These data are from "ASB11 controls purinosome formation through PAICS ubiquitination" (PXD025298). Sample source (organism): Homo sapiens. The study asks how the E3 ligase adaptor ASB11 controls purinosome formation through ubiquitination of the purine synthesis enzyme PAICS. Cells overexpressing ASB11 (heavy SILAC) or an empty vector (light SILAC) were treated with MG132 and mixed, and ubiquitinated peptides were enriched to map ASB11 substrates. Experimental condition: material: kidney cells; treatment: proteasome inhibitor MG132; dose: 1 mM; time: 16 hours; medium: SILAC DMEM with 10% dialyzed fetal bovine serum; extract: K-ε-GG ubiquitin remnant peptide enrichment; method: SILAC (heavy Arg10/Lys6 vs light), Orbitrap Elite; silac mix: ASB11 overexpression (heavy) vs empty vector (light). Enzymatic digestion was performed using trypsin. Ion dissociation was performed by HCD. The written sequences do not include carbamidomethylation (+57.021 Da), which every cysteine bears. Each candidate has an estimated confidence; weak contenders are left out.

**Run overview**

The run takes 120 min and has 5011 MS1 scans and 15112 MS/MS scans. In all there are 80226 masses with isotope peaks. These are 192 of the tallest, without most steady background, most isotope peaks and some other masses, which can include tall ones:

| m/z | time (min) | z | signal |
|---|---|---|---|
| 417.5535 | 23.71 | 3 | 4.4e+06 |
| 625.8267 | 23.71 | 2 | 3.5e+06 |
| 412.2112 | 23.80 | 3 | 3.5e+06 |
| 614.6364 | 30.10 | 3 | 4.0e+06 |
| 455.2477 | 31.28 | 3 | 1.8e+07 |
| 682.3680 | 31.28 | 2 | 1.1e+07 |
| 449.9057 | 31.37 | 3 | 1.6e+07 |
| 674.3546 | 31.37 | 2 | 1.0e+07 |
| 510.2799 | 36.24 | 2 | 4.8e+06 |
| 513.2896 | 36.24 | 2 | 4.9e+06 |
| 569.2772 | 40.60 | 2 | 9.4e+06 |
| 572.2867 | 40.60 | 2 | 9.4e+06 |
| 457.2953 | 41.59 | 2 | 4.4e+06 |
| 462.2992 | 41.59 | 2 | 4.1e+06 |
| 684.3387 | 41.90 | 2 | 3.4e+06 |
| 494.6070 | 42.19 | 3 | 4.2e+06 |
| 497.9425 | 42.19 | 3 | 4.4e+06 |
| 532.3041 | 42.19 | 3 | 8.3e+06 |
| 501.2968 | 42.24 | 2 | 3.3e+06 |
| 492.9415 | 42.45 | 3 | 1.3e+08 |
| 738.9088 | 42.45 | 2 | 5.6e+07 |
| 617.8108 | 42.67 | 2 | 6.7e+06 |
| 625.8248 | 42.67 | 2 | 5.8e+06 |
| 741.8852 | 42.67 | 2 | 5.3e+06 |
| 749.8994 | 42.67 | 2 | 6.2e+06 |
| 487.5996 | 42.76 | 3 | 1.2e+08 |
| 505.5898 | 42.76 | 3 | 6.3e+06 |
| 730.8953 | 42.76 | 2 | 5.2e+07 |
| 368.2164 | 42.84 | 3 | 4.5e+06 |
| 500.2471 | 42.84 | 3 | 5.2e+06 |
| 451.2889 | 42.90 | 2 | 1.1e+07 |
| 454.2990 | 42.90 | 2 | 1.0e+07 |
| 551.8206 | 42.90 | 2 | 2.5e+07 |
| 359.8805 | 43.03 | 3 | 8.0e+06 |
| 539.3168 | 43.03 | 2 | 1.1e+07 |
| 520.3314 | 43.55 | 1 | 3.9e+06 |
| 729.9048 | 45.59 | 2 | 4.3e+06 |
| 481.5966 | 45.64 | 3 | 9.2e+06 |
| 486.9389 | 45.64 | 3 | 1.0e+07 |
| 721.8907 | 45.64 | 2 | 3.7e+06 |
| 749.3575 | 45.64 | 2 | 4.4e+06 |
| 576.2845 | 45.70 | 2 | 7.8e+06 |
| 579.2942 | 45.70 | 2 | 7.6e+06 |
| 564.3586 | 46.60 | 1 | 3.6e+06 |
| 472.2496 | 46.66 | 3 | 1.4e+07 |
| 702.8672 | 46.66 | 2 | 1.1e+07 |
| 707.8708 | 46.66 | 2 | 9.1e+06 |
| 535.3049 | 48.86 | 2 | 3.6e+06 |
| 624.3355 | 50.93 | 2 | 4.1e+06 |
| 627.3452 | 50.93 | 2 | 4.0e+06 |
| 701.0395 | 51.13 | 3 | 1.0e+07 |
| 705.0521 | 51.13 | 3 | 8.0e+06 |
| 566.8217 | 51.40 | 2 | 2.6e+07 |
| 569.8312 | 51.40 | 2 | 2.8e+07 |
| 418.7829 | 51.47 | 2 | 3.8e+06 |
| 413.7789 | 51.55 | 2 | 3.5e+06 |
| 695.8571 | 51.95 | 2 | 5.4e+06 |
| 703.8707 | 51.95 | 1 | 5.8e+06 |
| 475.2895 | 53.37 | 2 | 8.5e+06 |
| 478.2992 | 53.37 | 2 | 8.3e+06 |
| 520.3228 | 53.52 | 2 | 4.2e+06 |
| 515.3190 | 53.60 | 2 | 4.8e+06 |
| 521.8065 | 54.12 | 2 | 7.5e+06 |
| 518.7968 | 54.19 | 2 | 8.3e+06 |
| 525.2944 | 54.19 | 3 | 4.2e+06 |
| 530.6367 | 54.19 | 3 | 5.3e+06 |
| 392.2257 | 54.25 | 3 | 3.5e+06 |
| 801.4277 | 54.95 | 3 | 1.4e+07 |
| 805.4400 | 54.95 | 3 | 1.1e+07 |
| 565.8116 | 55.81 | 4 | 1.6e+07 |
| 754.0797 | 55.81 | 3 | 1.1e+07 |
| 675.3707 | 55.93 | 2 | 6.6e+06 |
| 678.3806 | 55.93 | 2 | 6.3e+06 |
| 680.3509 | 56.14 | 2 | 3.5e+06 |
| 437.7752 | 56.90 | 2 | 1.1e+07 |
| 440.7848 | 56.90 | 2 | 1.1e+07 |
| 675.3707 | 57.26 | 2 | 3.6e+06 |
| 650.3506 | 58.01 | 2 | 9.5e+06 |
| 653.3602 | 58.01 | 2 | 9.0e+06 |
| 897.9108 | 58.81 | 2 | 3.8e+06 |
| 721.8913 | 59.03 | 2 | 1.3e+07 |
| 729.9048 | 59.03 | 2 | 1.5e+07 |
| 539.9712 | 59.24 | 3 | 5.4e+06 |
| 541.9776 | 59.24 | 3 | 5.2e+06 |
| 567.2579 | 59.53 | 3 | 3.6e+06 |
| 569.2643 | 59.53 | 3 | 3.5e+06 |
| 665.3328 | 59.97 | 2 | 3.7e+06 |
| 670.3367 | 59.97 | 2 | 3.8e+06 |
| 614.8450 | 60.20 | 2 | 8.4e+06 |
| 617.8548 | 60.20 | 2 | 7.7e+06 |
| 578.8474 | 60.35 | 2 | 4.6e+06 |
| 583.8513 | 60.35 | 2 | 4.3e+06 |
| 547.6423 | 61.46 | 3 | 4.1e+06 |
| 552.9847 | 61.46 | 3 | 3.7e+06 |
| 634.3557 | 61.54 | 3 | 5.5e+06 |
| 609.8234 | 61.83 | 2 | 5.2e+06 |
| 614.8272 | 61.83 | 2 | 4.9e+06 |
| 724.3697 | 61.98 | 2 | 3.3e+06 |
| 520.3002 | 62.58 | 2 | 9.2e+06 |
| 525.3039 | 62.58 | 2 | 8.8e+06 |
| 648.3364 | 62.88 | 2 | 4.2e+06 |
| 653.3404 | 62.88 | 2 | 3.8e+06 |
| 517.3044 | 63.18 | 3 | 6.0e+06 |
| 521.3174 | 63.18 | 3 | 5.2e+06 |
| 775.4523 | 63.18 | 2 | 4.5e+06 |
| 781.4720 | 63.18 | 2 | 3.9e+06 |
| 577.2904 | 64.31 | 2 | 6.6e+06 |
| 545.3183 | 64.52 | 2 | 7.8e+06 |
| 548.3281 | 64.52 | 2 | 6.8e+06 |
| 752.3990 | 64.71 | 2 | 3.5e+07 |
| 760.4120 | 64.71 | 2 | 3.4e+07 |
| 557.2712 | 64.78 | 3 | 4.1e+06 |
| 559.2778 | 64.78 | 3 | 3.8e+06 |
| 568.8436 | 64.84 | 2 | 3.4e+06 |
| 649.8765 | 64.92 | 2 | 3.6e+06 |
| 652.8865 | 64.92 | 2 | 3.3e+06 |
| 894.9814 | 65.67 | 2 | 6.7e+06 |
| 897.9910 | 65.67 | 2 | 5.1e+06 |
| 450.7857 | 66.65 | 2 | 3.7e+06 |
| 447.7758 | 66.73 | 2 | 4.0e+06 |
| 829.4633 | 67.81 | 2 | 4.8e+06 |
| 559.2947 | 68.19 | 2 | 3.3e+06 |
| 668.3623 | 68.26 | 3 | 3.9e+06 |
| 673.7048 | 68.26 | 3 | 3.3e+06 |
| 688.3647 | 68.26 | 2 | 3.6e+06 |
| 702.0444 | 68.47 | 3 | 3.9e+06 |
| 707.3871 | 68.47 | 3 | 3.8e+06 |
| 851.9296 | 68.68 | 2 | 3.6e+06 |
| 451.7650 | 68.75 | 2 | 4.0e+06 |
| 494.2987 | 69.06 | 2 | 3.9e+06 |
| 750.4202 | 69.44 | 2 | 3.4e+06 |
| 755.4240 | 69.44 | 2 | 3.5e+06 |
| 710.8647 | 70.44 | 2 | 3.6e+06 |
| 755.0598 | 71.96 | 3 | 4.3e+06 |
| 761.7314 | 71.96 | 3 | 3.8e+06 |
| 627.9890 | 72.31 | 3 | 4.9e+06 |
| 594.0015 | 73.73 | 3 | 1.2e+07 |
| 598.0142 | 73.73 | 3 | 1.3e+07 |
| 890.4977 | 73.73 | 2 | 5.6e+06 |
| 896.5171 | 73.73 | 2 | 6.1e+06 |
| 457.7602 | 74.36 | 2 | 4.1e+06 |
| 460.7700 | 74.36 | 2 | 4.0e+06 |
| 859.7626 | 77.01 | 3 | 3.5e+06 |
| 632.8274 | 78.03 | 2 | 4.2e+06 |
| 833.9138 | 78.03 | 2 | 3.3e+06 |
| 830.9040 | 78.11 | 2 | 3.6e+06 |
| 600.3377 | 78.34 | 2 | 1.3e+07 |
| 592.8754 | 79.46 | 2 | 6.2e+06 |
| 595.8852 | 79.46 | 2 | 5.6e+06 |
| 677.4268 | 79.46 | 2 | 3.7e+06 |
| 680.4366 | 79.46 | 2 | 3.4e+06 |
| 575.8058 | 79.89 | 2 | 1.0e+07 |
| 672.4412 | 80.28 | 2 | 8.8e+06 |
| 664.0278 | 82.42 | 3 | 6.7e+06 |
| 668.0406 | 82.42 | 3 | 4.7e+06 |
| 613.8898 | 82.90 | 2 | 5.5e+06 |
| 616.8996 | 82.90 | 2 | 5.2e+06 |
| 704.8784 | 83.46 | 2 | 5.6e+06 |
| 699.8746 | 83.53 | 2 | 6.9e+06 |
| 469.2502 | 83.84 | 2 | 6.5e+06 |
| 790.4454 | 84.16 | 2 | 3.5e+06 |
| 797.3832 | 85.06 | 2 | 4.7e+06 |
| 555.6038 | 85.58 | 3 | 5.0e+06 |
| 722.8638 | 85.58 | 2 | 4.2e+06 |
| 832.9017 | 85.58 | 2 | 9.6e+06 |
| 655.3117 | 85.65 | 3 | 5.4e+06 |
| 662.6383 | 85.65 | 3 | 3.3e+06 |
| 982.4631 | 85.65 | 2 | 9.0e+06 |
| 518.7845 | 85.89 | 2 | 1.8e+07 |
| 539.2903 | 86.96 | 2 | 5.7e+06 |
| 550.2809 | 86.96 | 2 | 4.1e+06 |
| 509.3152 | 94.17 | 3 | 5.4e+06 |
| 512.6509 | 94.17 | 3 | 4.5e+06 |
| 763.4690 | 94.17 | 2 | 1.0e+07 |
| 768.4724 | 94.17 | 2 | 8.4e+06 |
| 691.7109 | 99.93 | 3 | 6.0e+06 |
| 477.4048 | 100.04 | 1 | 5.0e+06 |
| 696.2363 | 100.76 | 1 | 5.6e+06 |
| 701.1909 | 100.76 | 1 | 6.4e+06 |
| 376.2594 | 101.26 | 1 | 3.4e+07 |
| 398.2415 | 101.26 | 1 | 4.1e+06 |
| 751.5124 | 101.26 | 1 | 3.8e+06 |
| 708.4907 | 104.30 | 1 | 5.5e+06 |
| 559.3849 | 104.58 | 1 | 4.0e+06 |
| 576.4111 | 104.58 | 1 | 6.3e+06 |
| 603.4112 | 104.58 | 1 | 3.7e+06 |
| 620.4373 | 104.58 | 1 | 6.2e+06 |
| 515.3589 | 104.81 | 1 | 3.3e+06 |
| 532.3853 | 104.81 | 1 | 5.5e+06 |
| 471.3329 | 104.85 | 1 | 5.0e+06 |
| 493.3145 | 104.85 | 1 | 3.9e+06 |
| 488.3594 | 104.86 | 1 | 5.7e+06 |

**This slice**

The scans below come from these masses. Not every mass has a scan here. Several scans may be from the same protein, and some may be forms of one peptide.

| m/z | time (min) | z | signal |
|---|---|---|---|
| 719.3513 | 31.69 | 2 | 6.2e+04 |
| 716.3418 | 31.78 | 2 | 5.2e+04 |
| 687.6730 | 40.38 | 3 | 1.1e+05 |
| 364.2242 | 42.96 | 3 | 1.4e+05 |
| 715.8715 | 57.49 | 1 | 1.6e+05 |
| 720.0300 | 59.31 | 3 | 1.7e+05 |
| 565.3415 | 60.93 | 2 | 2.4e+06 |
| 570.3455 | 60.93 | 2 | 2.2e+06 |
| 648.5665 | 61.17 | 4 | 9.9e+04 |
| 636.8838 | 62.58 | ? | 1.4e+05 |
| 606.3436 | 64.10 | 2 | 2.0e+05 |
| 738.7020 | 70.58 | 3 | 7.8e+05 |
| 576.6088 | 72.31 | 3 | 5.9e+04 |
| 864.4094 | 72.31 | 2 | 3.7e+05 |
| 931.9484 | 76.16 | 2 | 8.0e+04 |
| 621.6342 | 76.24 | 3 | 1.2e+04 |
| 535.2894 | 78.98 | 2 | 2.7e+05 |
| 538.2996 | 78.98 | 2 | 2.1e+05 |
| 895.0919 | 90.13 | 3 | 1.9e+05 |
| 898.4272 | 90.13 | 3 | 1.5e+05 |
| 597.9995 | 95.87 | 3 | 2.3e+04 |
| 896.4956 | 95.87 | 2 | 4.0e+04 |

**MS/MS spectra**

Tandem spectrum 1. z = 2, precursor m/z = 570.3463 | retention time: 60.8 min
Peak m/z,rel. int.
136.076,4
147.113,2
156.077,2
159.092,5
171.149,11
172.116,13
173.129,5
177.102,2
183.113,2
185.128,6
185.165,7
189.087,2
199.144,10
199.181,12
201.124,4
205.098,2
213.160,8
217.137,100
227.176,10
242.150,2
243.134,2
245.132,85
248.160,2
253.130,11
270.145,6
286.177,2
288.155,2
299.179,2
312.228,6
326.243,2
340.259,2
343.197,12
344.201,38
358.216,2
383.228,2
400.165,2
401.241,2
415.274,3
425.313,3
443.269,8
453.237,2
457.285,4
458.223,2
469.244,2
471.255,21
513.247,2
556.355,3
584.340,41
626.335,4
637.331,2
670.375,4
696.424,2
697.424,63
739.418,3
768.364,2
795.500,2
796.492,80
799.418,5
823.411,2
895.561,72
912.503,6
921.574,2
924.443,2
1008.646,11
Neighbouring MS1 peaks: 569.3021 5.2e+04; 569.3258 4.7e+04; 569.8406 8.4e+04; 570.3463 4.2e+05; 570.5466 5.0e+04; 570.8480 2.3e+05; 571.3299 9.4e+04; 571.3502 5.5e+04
Matched peaks: 185.128 y1 +R[Label:13C(6)15N(4)], 286.177 y2 +T, 343.197 y3 +G, 471.255 y4 +Q, 584.340 y5 +L, 697.424 y6 +L, 796.492 y7 +V, 895.561 y8 +V, 1008.646 y9 +L, 245.132 b2 +ML, 344.201 b3 +V, 443.269 b4 +V, 556.355 b5 +L, 217.137 a2, 415.274 a4, 171.149 int. VV-CO, 185.165 int. LV-CO, 199.144 int. VV, 199.181 int. LL-CO, 213.160 int. LV, 227.176 int. LL, 242.150 int. LQ, 312.228 int. LVV, 326.243 int. VLL, 425.313 int. LVVL
Best candidate: MLVVLLQGTR[Label:13C(6)15N(4)] - near certain
Protein: Annexin A6 (ANXA6, P08133)

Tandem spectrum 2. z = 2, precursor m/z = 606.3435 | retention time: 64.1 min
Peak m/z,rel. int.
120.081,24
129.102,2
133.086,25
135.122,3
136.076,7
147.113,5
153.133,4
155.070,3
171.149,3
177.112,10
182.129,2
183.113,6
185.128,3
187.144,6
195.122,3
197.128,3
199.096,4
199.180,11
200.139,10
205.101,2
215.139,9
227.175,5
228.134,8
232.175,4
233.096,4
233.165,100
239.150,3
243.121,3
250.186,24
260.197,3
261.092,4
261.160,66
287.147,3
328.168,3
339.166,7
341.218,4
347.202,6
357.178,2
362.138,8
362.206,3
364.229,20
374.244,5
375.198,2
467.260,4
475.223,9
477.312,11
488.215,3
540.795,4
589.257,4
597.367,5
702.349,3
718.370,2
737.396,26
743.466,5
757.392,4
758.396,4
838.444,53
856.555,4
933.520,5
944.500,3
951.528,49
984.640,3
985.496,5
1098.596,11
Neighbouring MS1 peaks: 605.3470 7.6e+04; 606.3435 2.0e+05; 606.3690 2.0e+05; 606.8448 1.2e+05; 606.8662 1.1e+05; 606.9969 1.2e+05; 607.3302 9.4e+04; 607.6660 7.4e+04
Matched peaks: 153.133 y1 +K[Label:13C(6)], 250.186 y2 +P, 364.229 y3 +N, 477.312 y4 +I, 737.396 y6 +ME, 838.444 y7 +T, 951.528 y8 +L, 1098.596 y9 +F, 261.160 b2 +LF, 374.244 b3 +L, 135.122 y1-H2O, 232.175 y2-H2O, 347.202 y3-NH3, 933.520 y8-H2O, 467.260 y8-H2O^2, 540.795 y9-H2O^2, 944.500 b8-H2O, 233.165 a2, 187.144 int. LT-CO, 197.128 int. LT-H2O, 200.139 int. IN-CO, 205.101 int. TM-CO, 215.139 int. LT, 228.134 int. IN, 233.096 int. TM, 261.092 int. ME, 339.166 int. EIN-H2O, 357.178 int. EIN, 362.138 int. TME, 362.206 int. FLT, 475.223 int. LTME, 488.215 int. MEIN, 120.081 immonium F
Best candidate: LFLTMEINPK[Label:13C(6)] - near certain
Protein: Cytoplasmic dynein 1 heavy chain 1 (DYNC1H1, Q14204)

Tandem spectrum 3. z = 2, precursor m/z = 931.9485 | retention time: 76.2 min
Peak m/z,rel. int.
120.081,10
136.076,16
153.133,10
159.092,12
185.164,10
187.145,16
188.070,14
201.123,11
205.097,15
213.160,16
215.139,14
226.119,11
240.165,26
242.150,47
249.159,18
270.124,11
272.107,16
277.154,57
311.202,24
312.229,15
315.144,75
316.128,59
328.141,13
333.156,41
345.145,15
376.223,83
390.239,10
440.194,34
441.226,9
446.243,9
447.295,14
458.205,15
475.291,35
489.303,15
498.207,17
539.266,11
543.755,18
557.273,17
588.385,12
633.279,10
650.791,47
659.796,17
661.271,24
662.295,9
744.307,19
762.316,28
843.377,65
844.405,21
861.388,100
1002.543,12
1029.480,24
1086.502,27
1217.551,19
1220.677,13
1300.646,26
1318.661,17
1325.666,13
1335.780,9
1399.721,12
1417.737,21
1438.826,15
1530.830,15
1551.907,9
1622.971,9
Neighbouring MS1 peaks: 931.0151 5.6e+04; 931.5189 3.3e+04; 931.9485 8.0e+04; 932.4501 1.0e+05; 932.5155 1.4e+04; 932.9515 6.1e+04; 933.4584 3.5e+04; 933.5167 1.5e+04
Matched peaks: 205.097 y1 +W, 333.156 y2 +Q, 446.243 y3 +I, 498.207 b4, 661.271 b5 +Y, 762.316 b6 +T, 861.388 b7 +V, 1029.480 b9 +PA, 1086.502 b10 +G, 543.755 b10^2, 1217.551 b11 +M, 659.796 b12^2 +T, 315.144 y2-H2O, 316.128 y2-NH3, 744.307 b6-H2O, 843.377 b7-H2O, 650.791 b12-H2O^2, 633.279 a5, 226.119 int. PAG, 458.205 int. PAGMT, 557.273 int. PAGMTV, 136.076 immonium Y, 159.092 immonium W
Best candidate: SWSHYTVPAGMTVIQW - near certain
Protein: Cytoplasmic dynein 1 heavy chain 1 (DYNC1H1, Q14204)

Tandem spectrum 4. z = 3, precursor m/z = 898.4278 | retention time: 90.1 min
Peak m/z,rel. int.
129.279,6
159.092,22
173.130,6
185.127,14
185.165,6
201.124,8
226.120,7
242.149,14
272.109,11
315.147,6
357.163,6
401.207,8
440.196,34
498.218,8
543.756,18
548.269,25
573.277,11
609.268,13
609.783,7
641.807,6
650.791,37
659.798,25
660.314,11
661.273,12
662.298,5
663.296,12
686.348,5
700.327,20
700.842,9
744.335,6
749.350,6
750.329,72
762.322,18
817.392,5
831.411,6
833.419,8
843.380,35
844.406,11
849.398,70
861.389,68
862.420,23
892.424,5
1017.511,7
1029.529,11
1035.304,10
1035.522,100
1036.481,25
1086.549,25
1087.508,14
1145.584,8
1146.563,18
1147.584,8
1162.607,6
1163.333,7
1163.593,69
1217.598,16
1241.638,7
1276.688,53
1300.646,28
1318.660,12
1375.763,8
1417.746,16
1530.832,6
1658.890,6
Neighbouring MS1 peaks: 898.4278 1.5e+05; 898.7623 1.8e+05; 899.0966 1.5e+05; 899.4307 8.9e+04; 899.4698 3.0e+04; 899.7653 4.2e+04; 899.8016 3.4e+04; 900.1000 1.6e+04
Relative to scan 3, this peptide measures about 830.38 Da heavier. Shared peaks include that scan's b5, b6, b7, b10^2 and b12^2.
Matched peaks: 185.127 y1 +R[Label:13C(6)15N(4)], 401.207 y3 +SE, 548.269 y4 +F, 663.296 y5 +D, 750.329 y6 +S, 849.398 y7 +V, 661.273 b5, 762.322 b6 +T, 861.389 b7 +V, 543.756 b10^2 +PAG, 609.268 b11^2 +M, 659.798 b12^2 +T, 843.380 b7-H2O, 650.791 b12-H2O^2, 700.327 b13-H2O^2, 892.424 parent-H2O^3, 173.130 int. TV-CO, 201.124 int. TV, 226.120 int. PAG, 242.149 int. IQ, 315.147 int. QW, 357.163 int. PAGM, 159.092 immonium W
Best candidate: SWSHYTVPAGMTVIQWVSDFSER[Label:13C(6)15N(4)] - near certain
Protein: Cytoplasmic dynein 1 heavy chain 1 (DYNC1H1, Q14204)

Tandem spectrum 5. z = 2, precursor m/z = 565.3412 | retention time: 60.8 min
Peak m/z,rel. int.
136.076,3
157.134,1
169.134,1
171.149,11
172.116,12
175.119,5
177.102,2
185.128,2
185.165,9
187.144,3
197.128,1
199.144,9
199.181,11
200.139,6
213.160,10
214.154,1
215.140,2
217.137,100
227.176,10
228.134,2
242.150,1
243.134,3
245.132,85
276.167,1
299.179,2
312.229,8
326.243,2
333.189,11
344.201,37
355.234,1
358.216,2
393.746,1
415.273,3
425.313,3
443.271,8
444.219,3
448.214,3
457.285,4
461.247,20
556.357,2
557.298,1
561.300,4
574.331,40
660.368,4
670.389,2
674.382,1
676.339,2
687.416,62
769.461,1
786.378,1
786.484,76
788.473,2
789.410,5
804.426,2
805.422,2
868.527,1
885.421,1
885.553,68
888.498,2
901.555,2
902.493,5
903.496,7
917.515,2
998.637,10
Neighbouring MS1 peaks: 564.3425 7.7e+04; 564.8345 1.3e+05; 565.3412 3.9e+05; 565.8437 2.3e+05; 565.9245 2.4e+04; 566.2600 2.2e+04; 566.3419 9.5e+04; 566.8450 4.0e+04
Compared with scan 1, this peptide measures about 10.01 Da lighter. Shared peaks include scan 1's b2, b3, b4 and b5. Moved by the same mass: that scan's y1 to 175.119, y2 to 276.167, y3 to 333.189, y4 to 461.247, y5 to 574.331.
Matched peaks: 175.119 y1 +R, 276.167 y2 +T, 333.189 y3 +G, 461.247 y4 +Q, 574.331 y5 +L, 687.416 y6 +L, 786.484 y7 +V, 393.746 y7^2, 885.553 y8 +V, 998.637 y9 +L, 245.132 b2 +ML, 344.201 b3 +V, 443.271 b4 +V, 556.357 b5 +L, 444.219 y4-NH3, 670.389 y6-NH3, 769.461 y7-NH3, 868.527 y8-NH3, 217.137 a2, 415.273 a4, 171.149 int. VV-CO, 185.165 int. LV-CO, 199.144 int. VV, 199.181 int. LL-CO, 213.160 int. LV, 214.154 int. LQ-CO, 227.176 int. LL, 242.150 int. LQ, 312.229 int. LVV, 326.243 int. VLL, 355.234 int. LLQ, 425.313 int. LVVL
Best candidate: MLVVLLQGTR - near certain
Protein: Annexin A6 (ANXA6, P08133)

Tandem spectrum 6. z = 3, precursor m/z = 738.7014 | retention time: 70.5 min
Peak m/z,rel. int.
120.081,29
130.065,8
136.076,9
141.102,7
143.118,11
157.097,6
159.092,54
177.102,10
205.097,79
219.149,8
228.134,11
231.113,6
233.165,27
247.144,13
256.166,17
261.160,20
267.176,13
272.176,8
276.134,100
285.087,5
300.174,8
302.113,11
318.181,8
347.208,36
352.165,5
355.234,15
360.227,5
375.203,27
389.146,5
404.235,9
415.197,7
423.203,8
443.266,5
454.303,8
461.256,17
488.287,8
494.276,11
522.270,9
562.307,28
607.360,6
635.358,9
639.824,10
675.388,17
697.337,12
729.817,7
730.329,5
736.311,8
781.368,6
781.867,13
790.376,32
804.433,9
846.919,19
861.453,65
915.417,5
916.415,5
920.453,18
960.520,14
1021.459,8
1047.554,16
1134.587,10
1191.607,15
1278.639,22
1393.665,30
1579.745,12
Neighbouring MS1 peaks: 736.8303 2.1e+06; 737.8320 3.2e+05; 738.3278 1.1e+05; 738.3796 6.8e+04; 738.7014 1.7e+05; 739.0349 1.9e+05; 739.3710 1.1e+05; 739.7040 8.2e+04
Matched peaks: 267.176 y2 +NK[Label:13C(6)], 404.235 y3 +H, 461.256 y4 +G, 562.307 y5 +T, 675.388 y6 +I, 804.433 y7 +E, 861.453 y8 +G, 960.520 y9 +V, 1047.554 y10 +S, 1134.587 y11 +S, 1191.607 y12 +G, 1278.639 y13 +S, 639.824 y13^2, 1393.665 y14 +D, 697.337 y14^2, 1579.745 y15 +W, 790.376 y15^2, 846.919 y16^2 +L, 920.453 y17^2 +F, 205.097 b2 +FG, 276.134 b3 +A, 375.203 b4 +V, 522.270 b5 +F, 635.358 b6 +L, 781.368 y15-H2O^2, 781.867 y15-NH3^2, 177.102 a2, 347.208 a4, 494.276 a5, 607.360 a6, 157.097 int. VG, 219.149 int. VF-CO, 228.134 int. GAV, 233.165 int. FL-CO, 247.144 int. VF, 261.160 int. FL, 272.176 int. LW-CO, 300.174 int. LW, 302.113 int. WD, 318.181 int. AVF, 360.227 int. VFL, 389.146 int. WDS, 415.197 int. LWD, 120.081 immonium F, 159.092 immonium W
Best candidate: FGAVFLWDSGSSVGEITGHNK[Label:13C(6)] - near certain
Protein: WD repeat-containing protein 1 (WDR1, O75083)

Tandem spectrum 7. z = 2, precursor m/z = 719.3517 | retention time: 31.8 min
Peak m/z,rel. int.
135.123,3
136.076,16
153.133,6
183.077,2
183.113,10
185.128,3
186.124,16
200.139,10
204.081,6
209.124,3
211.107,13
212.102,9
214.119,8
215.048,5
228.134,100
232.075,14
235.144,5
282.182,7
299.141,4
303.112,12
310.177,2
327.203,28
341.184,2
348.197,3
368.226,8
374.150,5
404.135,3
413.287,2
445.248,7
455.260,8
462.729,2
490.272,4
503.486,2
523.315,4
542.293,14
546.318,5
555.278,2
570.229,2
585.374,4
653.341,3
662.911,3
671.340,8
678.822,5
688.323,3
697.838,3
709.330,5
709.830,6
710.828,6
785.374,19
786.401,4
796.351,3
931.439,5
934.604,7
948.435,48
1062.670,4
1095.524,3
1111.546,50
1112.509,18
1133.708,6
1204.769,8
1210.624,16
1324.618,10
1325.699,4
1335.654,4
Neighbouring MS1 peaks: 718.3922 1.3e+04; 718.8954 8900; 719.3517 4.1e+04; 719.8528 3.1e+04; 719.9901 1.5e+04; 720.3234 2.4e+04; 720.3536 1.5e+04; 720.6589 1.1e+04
Matched peaks: 153.133 y1 +K[Label:13C(6)], 368.226 y3 +SQ, 455.260 y4 +S, 542.293 y5 +S, 671.340 y6 +E, 785.374 y7 +N, 948.435 y8 +Y, 1324.618 y11 +NVY, 228.134 b2 +IN, 327.203 b3 +V, 490.272 b4 +Y, 653.341 b5 +Y, 135.123 y1-H2O, 931.439 y8-NH3, 211.107 b2-NH3, 310.177 b3-NH3, 200.139 a2, 710.828 parent-NH3^2, 186.124 int. NV-CO, 214.119 int. NV, 570.229 int. YYNE, 136.076 immonium Y
Best candidate: INVYYNESSSQK[Label:13C(6)] - near certain
Protein: Tubulin beta-6 chain (TUBB6, Q9BUF5)

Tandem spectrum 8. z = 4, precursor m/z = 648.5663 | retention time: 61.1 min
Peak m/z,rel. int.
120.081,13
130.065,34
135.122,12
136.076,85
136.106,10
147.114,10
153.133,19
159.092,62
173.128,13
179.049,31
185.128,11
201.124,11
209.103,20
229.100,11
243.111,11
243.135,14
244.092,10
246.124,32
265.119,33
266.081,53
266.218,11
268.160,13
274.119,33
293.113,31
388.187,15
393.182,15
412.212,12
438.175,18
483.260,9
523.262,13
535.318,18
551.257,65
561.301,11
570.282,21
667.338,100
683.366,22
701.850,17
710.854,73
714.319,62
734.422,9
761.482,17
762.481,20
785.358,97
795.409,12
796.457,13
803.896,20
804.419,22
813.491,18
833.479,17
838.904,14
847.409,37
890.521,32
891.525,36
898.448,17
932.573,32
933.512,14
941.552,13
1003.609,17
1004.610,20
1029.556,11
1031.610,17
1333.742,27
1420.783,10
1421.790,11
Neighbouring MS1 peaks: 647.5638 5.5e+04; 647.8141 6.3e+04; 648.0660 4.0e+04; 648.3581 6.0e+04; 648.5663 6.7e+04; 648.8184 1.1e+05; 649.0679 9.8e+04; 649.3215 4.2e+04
Matched peaks: 153.133 y1 +K[Label:13C(6)], 268.160 y2 +D, 412.212 y4 +SG, 570.282 y6 +SA, 683.366 y7 +L, 796.457 y8 +L, 933.512 y9 +H, 561.301 y11^2 +ST, 667.338 y13^2 +PD, 710.854 y14^2 +S, 803.896 y15^2 +W, 847.409 y16^2 +S, 209.103 b2 +AH, 438.175 b5 +DGG, 551.257 b6 +I, 714.319 b7 +Y, 785.358 b8 +A, 393.182 b8^2, 898.448 b9 +I, 135.122 y1-H2O, 136.106 y1-NH3, 701.850 y14-H2O^2, 838.904 y16-NH3^2, 523.262 a6, 173.128 int. IS-CO, 185.128 int. AI, 201.124 int. IS, 246.124 int. SW-CO, 274.119 int. SW, 136.076 immonium Y, 159.092 immonium W
Best candidate: AHDGGIYAISWSPDSTHLLSASGDK[Label:13C(6)] - near certain
Protein: WD repeat-containing protein 1 (WDR1, O75083)

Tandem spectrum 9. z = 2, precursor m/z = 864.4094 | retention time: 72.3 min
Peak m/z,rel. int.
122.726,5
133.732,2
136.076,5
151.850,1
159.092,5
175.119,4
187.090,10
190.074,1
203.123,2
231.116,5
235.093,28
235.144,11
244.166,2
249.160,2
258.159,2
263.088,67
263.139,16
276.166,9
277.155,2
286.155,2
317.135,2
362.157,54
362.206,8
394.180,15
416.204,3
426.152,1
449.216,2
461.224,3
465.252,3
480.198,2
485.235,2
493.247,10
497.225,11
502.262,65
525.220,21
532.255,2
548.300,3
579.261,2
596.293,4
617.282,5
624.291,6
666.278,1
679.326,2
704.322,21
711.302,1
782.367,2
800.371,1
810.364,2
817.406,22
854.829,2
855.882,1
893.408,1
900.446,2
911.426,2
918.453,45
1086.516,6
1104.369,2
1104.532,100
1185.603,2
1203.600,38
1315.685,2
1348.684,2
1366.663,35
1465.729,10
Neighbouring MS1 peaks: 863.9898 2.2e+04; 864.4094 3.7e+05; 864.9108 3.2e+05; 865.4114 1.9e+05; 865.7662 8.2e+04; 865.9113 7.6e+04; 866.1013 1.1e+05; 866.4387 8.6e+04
Matched peaks: 175.119 y1 +R, 276.166 y2 +T, 502.262 y4 +PE, 704.322 y6 +SD, 817.406 y7 +L, 918.453 y8 +T, 1104.532 y9 +W, 1203.600 y10 +V, 1366.663 y11 +Y, 1465.729 y12 +V, 263.088 b2 +MM, 362.157 b3 +V, 525.220 b4 +Y, 624.291 b5 +V, 810.364 b6 +W, 258.159 y2-H2O, 485.235 y4-NH3, 800.371 y7-NH3, 900.446 y8-H2O, 1086.516 y9-H2O, 893.408 b7-H2O, 235.093 a2, 497.225 a4, 596.293 a5, 782.367 a6, 203.123 int. MV-CO, 231.116 int. MV, 235.144 int. VY-CO, 263.139 int. VY, 286.155 int. VW, 362.206 int. VYV, 394.180 int. MVY, 449.216 int. YVW, 493.247 int. MVYV, 136.076 immonium Y, 159.092 immonium W
Best candidate: MMVYVWTLSDPETR - near certain
Protein: WD repeat-containing protein 1 (WDR1, O75083)

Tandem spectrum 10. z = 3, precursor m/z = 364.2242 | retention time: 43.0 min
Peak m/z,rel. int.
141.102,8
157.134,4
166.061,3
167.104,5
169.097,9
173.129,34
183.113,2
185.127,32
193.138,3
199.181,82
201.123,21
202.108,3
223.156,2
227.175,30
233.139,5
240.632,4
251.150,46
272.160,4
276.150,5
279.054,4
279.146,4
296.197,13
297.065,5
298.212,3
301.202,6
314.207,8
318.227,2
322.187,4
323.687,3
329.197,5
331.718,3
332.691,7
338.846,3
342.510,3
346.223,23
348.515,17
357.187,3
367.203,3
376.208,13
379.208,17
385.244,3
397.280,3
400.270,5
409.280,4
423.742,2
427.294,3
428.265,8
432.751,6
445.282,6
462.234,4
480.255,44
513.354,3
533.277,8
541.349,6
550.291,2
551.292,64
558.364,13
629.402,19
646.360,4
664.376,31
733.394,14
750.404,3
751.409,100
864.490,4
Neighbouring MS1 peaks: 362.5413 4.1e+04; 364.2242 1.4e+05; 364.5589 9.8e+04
Matched peaks: 185.127 y1 +R[Label:13C(6)15N(4)], 322.187 y2 +H, 379.208 y3 +G, 480.255 y4 +T, 240.632 y4^2, 551.292 y5 +A, 276.150 y5^2, 664.376 y6 +L, 332.691 y6^2, 751.409 y7 +S, 376.208 y7^2, 864.490 y8 +I, 432.751 y8^2, 227.175 b2 +IL, 427.294 b4 +IS, 533.277 y5-H2O, 646.360 y6-H2O, 323.687 y6-H2O^2, 733.394 y7-H2O, 367.203 y7-H2O^2, 423.742 y8-H2O^2, 409.280 b4-H2O, 199.181 a2, 173.129 int. IS-CO, 183.113 int. IS-H2O, 201.123 int. IS, 272.160 int. SLA, 296.197 int. LIS-H2O, 314.207 int. LIS, 385.244 int. ISLA
Best candidate: ILISLATGHR[Label:13C(6)15N(4)] - near certain
Protein: Annexin A6 (ANXA6, P08133)

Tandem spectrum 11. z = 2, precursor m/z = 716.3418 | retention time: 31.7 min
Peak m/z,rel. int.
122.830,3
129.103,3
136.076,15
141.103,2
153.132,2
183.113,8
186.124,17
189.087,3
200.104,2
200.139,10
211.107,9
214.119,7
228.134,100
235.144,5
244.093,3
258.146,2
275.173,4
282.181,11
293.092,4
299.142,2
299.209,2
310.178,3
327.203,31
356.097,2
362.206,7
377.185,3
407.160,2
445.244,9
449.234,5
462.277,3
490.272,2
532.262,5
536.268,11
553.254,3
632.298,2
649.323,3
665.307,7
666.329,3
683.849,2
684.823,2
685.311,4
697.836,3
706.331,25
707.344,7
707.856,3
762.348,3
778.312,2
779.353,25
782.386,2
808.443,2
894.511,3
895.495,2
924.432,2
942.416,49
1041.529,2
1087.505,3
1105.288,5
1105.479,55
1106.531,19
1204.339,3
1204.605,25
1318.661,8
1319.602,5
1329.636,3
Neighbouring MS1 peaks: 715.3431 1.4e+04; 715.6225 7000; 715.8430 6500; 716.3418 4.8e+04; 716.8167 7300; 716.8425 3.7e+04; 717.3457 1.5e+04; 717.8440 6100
Relative to scan 7, the neutral mass is about 6.02 Da lighter. The peaks in common include that scan's b2, b3 and b4. Shifted by that mass: that scan's y3 to 362.206, y4 to 449.234, y5 to 536.268, y6 to 665.307, y7 to 779.353.
Matched peaks: 275.173 y2 +QK, 362.206 y3 +S, 449.234 y4 +S, 536.268 y5 +S, 665.307 y6 +E, 779.353 y7 +N, 942.416 y8 +Y, 1105.479 y9 +Y, 553.254 y9^2, 228.134 b2 +IN, 327.203 b3 +V, 490.272 b4 +Y, 129.103 y1-H2O, 258.146 y2-NH3, 211.107 b2-NH3, 310.178 b3-NH3, 200.139 a2, 299.209 a3, 462.277 a4, 707.344 parent-H2O^2, 186.124 int. NV-CO, 214.119 int. NV, 244.093 int. NE, 377.185 int. NVY, 407.160 int. YNE, 136.076 immonium Y, 707.856 parent-H2O^2 iso1
Best candidate: INVYYNESSSQK - near certain
Protein: Tubulin beta-6 chain (TUBB6, Q9BUF5)

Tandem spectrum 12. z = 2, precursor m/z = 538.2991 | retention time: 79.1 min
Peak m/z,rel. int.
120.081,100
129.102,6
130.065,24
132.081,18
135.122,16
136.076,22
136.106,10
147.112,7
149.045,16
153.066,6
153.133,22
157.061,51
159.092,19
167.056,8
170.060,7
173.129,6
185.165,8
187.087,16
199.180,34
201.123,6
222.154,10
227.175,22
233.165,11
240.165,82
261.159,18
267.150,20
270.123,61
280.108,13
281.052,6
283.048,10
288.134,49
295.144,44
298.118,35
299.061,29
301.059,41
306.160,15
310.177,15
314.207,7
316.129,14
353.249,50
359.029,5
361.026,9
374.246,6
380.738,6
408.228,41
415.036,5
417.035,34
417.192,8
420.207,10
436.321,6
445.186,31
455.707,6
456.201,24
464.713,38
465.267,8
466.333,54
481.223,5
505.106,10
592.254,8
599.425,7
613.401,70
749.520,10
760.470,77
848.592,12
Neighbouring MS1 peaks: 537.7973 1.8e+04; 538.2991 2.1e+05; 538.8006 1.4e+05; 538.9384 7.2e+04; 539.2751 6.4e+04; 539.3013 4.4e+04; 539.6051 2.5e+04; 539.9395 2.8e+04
Matched peaks: 153.133 y1 +K[Label:13C(6)], 240.165 y2 +S, 353.249 y3 +I, 466.333 y4 +L, 613.401 y5 +F, 760.470 y6 +F, 380.738 y6^2, 316.129 b2 +EW, 135.122 y1-H2O, 136.106 y1-NH3, 222.154 y2-H2O, 465.267 y7-NH3^2, 298.118 b2-H2O, 445.186 b3-H2O, 592.254 b4-H2O, 288.134 a2, 173.129 int. IS-CO, 199.180 int. LI-CO, 201.123 int. IS, 227.175 int. LI, 233.165 int. FL-CO, 261.159 int. FL, 267.150 int. FF-CO, 295.144 int. FF, 314.207 int. LIS, 374.246 int. FLI, 408.228 int. FFL, 481.223 int. WFF, 120.081 immonium F, 159.092 immonium W
Best candidate: EWFFLISK[Label:13C(6)] - toss-up; EWFFLLSK[Label:13C(6)] - toss-up
The sequence fits with Ile and with Leu.
Protein: E3 ubiquitin-protein ligase NEDD4 (NEDD4, P46934) (or a close relative)

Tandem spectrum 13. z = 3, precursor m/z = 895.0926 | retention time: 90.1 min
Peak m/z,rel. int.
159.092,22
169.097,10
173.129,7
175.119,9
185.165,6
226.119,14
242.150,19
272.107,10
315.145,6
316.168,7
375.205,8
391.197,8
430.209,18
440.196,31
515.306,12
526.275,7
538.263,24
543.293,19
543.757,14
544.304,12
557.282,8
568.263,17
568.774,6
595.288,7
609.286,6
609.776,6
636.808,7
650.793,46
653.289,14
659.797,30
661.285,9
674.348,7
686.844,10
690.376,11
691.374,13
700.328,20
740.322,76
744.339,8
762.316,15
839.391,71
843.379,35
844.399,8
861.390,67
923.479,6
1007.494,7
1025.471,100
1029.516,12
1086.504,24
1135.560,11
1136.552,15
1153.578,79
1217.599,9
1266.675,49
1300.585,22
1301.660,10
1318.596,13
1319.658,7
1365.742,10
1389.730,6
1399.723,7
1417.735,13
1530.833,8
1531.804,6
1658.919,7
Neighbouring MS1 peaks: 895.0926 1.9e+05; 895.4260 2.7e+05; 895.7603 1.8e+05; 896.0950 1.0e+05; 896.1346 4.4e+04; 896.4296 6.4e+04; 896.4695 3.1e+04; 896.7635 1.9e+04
Against scan 4, this peptide measures about 10.01 Da lighter. Recurring here: that scan's b5, b6, b7, b10^2 and b12^2. Moved by the same mass: scan 4's y1 to 175.119, y3 to 391.197, y4 to 538.263, y5 to 653.289, y6 to 740.322.
Matched peaks: 175.119 y1 +R, 391.197 y3 +SE, 538.263 y4 +F, 653.289 y5 +D, 740.322 y6 +S, 839.391 y7 +V, 1025.471 y8 +W, 661.285 b5, 762.316 b6 +T, 861.390 b7 +V, 1086.504 b10 +PAG, 543.757 b10^2, 609.286 b11^2 +M, 1318.596 b12 +T, 659.797 b12^2, 568.263 y9-H2O^2, 674.348 y11-H2O^2, 843.379 b7-H2O, 1300.585 b12-H2O, 650.793 b12-H2O^2, 700.328 b13-H2O^2, 169.097 int. PA, 226.119 int. PAG, 242.150 int. IQ, 315.145 int. QW, 557.282 int. PAGMTV, 159.092 immonium W, 568.774 y9-H2O^2 iso1
Best candidate: SWSHYTVPAGMTVIQWVSDFSER - near certain
Protein: Cytoplasmic dynein 1 heavy chain 1 (DYNC1H1, Q14204)

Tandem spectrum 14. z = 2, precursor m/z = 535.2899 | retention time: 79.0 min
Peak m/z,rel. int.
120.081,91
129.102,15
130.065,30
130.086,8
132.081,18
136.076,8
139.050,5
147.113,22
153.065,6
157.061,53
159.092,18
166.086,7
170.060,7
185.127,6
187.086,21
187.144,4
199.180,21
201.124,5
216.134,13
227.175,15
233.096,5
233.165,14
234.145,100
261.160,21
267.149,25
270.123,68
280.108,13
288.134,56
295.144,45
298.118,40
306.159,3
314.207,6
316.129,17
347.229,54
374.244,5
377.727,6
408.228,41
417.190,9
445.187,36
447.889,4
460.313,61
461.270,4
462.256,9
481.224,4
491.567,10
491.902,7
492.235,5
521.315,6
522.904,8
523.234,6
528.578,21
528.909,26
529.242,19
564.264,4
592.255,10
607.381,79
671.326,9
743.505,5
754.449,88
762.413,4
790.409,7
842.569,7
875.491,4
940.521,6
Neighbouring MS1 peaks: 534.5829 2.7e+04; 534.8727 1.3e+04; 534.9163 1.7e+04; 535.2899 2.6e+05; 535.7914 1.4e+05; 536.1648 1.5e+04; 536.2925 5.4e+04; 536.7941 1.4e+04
Matched peaks: 147.113 y1 +K, 234.145 y2 +S, 347.229 y3 +I, 460.313 y4 +L, 607.381 y5 +F, 754.449 y6 +F, 377.727 y6^2, 940.521 y7 +W, 316.129 b2 +EW, 129.102 y1-H2O, 130.086 y1-NH3, 216.134 y2-H2O, 462.256 y7-NH3^2, 298.118 b2-H2O, 445.187 b3-H2O, 592.255 b4-H2O, 288.134 a2, 199.180 int. LI-CO, 201.124 int. IS, 227.175 int. LI, 233.165 int. FL-CO, 261.160 int. FL, 267.149 int. FF-CO, 295.144 int. FF, 314.207 int. LIS, 374.244 int. FLI, 408.228 int. FFL, 461.270 int. FLIS, 481.224 int. WFF, 521.315 int. FFLI, 120.081 immonium F, 159.092 immonium W
Best candidate: EWFFLISK - toss-up; EWFFLLSK - toss-up
The sequence fits with Ile and with Leu.
Protein: E3 ubiquitin-protein ligase NEDD4 (NEDD4, P46934) (or a close relative)

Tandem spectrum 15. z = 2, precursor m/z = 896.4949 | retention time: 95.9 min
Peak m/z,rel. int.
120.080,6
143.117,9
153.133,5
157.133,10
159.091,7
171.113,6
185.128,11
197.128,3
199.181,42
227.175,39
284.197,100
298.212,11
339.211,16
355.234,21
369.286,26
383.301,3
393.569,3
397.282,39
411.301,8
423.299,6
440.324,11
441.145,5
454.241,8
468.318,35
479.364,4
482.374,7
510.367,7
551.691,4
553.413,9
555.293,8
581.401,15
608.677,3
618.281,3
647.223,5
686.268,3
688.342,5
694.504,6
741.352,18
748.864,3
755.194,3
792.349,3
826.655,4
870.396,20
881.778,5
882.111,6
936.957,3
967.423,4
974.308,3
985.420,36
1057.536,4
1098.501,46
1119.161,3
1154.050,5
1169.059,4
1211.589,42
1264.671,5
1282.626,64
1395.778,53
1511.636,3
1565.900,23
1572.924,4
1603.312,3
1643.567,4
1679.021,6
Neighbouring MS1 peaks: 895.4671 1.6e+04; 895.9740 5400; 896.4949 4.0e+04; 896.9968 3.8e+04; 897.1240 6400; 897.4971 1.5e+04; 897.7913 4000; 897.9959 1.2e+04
Matched peaks: 153.133 y1 +K[Label:13C(6)], 339.211 y2 +W, 454.241 y3 +D, 555.293 y4 +T, 741.352 y6 +GE, 870.396 y7 +E, 985.420 y8 +D, 1098.501 y9 +I, 1211.589 y10 +L, 1282.626 y11 +A, 227.175 b2 +IL, 284.197 b3 +G, 397.282 b4 +I, 510.367 b5 +L, 581.401 b6 +A, 967.423 y8-H2O, 199.181 a2, 369.286 a4, 482.374 a5, 553.413 a6, 143.117 int. LG-CO, 157.133 int. LA-CO, 171.113 int. LG, 185.128 int. LA, 298.212 int. ILA, 355.234 int. GILA, 411.301 int. ILAL, 159.091 immonium W
Best candidate: ILGILALIDEGETDWK[Label:13C(6)] - near certain
Protein: Inorganic pyrophosphatase 2, mitochondrial (PPA2, Q9H2U2)

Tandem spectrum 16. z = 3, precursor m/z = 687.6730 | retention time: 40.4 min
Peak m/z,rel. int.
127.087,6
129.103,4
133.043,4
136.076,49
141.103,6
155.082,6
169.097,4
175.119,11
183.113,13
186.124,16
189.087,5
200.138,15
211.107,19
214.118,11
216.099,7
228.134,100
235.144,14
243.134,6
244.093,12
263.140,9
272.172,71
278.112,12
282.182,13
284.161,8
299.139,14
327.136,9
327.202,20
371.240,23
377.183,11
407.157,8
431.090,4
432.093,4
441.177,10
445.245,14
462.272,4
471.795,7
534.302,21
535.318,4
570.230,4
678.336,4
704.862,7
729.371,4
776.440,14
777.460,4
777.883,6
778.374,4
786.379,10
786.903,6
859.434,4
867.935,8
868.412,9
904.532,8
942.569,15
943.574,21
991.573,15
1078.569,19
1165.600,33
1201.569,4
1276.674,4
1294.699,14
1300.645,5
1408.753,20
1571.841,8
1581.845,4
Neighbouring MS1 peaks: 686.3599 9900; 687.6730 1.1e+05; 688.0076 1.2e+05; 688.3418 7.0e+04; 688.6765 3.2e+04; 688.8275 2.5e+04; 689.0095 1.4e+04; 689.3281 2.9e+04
Against scan 11, the neutral mass is about 629.33 Da heavier. Shared peaks include that scan's b2 and b3. Moved by the same mass: that scan's y4 to 1078.569 (y8 here), y5 to 1165.600 (y9 here).
Matched peaks: 175.119 y1 +R, 272.172 y2 +P, 371.240 y3 +V, 186.124 y3^2, 534.302 y4 +Y, 776.440 y5 +K[GG], 1078.569 y8 +SSQ, 1165.600 y9 +S, 786.379 y12^2 +YNE, 228.134 b2 +IN, 327.202 b3 +V, 211.107 b2-NH3, 200.138 a2, 214.118 int. NV, 216.099 int. SQ, 235.144 int. VY-CO, 244.093 int. NE, 263.140 int. VY, 278.112 int. YN, 299.139 int. YY-CO, 327.136 int. YY, 377.183 int. NVY, 407.157 int. YNE, 441.177 int. YYN, 136.076 immonium Y
Best candidate: INVYYNESSSQK[GG]YVPR - near certain
Protein: Tubulin beta-6 chain (TUBB6, Q9BUF5)

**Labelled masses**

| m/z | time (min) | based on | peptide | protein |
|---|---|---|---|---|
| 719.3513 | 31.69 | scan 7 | INVYYNESSSQK[Label:13C(6)] | TUBB6 |
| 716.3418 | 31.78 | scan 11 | INVYYNESSSQK | TUBB6 |
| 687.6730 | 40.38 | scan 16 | INVYYNESSSQK[GG]YVPR | TUBB6 |
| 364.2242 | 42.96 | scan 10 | ILISLATGHR[Label:13C(6)15N(4)] | ANXA6 |
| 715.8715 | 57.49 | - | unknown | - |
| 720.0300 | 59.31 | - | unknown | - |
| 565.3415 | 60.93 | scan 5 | MLVVLLQGTR | ANXA6 |
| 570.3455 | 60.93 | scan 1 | MLVVLLQGTR[Label:13C(6)15N(4)] | ANXA6 |
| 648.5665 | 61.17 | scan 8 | AHDGGIYAISWSPDSTHLLSASGDK[Label:13C(6)] | WDR1 |
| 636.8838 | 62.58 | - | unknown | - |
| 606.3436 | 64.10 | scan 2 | LFLTMEINPK[Label:13C(6)] | DYNC1H1 |
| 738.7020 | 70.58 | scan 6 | FGAVFLWDSGSSVGEITGHNK[Label:13C(6)] | WDR1 |
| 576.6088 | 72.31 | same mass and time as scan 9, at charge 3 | MMVYVWTLSDPETR | WDR1 |
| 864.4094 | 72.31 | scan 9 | MMVYVWTLSDPETR | WDR1 |
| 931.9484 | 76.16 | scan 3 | SWSHYTVPAGMTVIQW | DYNC1H1 |
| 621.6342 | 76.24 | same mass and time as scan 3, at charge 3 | SWSHYTVPAGMTVIQW | DYNC1H1 |
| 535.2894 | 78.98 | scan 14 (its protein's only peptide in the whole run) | EWFFLISK (I or L uncertain) | NEDD4 (or a close relative) (rests on one peptide) |
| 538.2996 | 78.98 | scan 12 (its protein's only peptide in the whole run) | EWFFLISK[Label:13C(6)] (I or L uncertain) | NEDD4 (or a close relative) (rests on one peptide) |
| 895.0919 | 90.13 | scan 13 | SWSHYTVPAGMTVIQWVSDFSER | DYNC1H1 |
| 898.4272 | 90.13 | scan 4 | SWSHYTVPAGMTVIQWVSDFSER[Label:13C(6)15N(4)] | DYNC1H1 |
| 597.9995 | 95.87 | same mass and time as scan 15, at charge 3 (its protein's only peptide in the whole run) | ILGILALIDEGETDWK[Label:13C(6)] | PPA2 (rests on one peptide) |
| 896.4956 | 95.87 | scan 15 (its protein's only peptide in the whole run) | ILGILALIDEGETDWK[Label:13C(6)] | PPA2 (rests on one peptide) |

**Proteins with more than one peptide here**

- Scans 1, 5 and 10: 2 peptides of Annexin A6 (ANXA6, P08133). These scans cover residues 157-166 and 500-509 of its 673 residues.
- Scans 2, 3, 4 and 13: 3 peptides of Cytoplasmic dynein 1 heavy chain 1 (DYNC1H1, Q14204). These scans cover residues 4124-4133 and 4463-4485 of its 4646 residues.
- Scans 6, 8 and 9: 3 peptides of WD repeat-containing protein 1 (WDR1, O75083). These scans cover residues 127-147, 232-256 and 554-567 of its 606 residues.
- Scans 7, 11 and 16: 2 peptides of Tubulin beta-6 chain (TUBB6, Q9BUF5). These scans cover residues 47-62 of its 446 residues.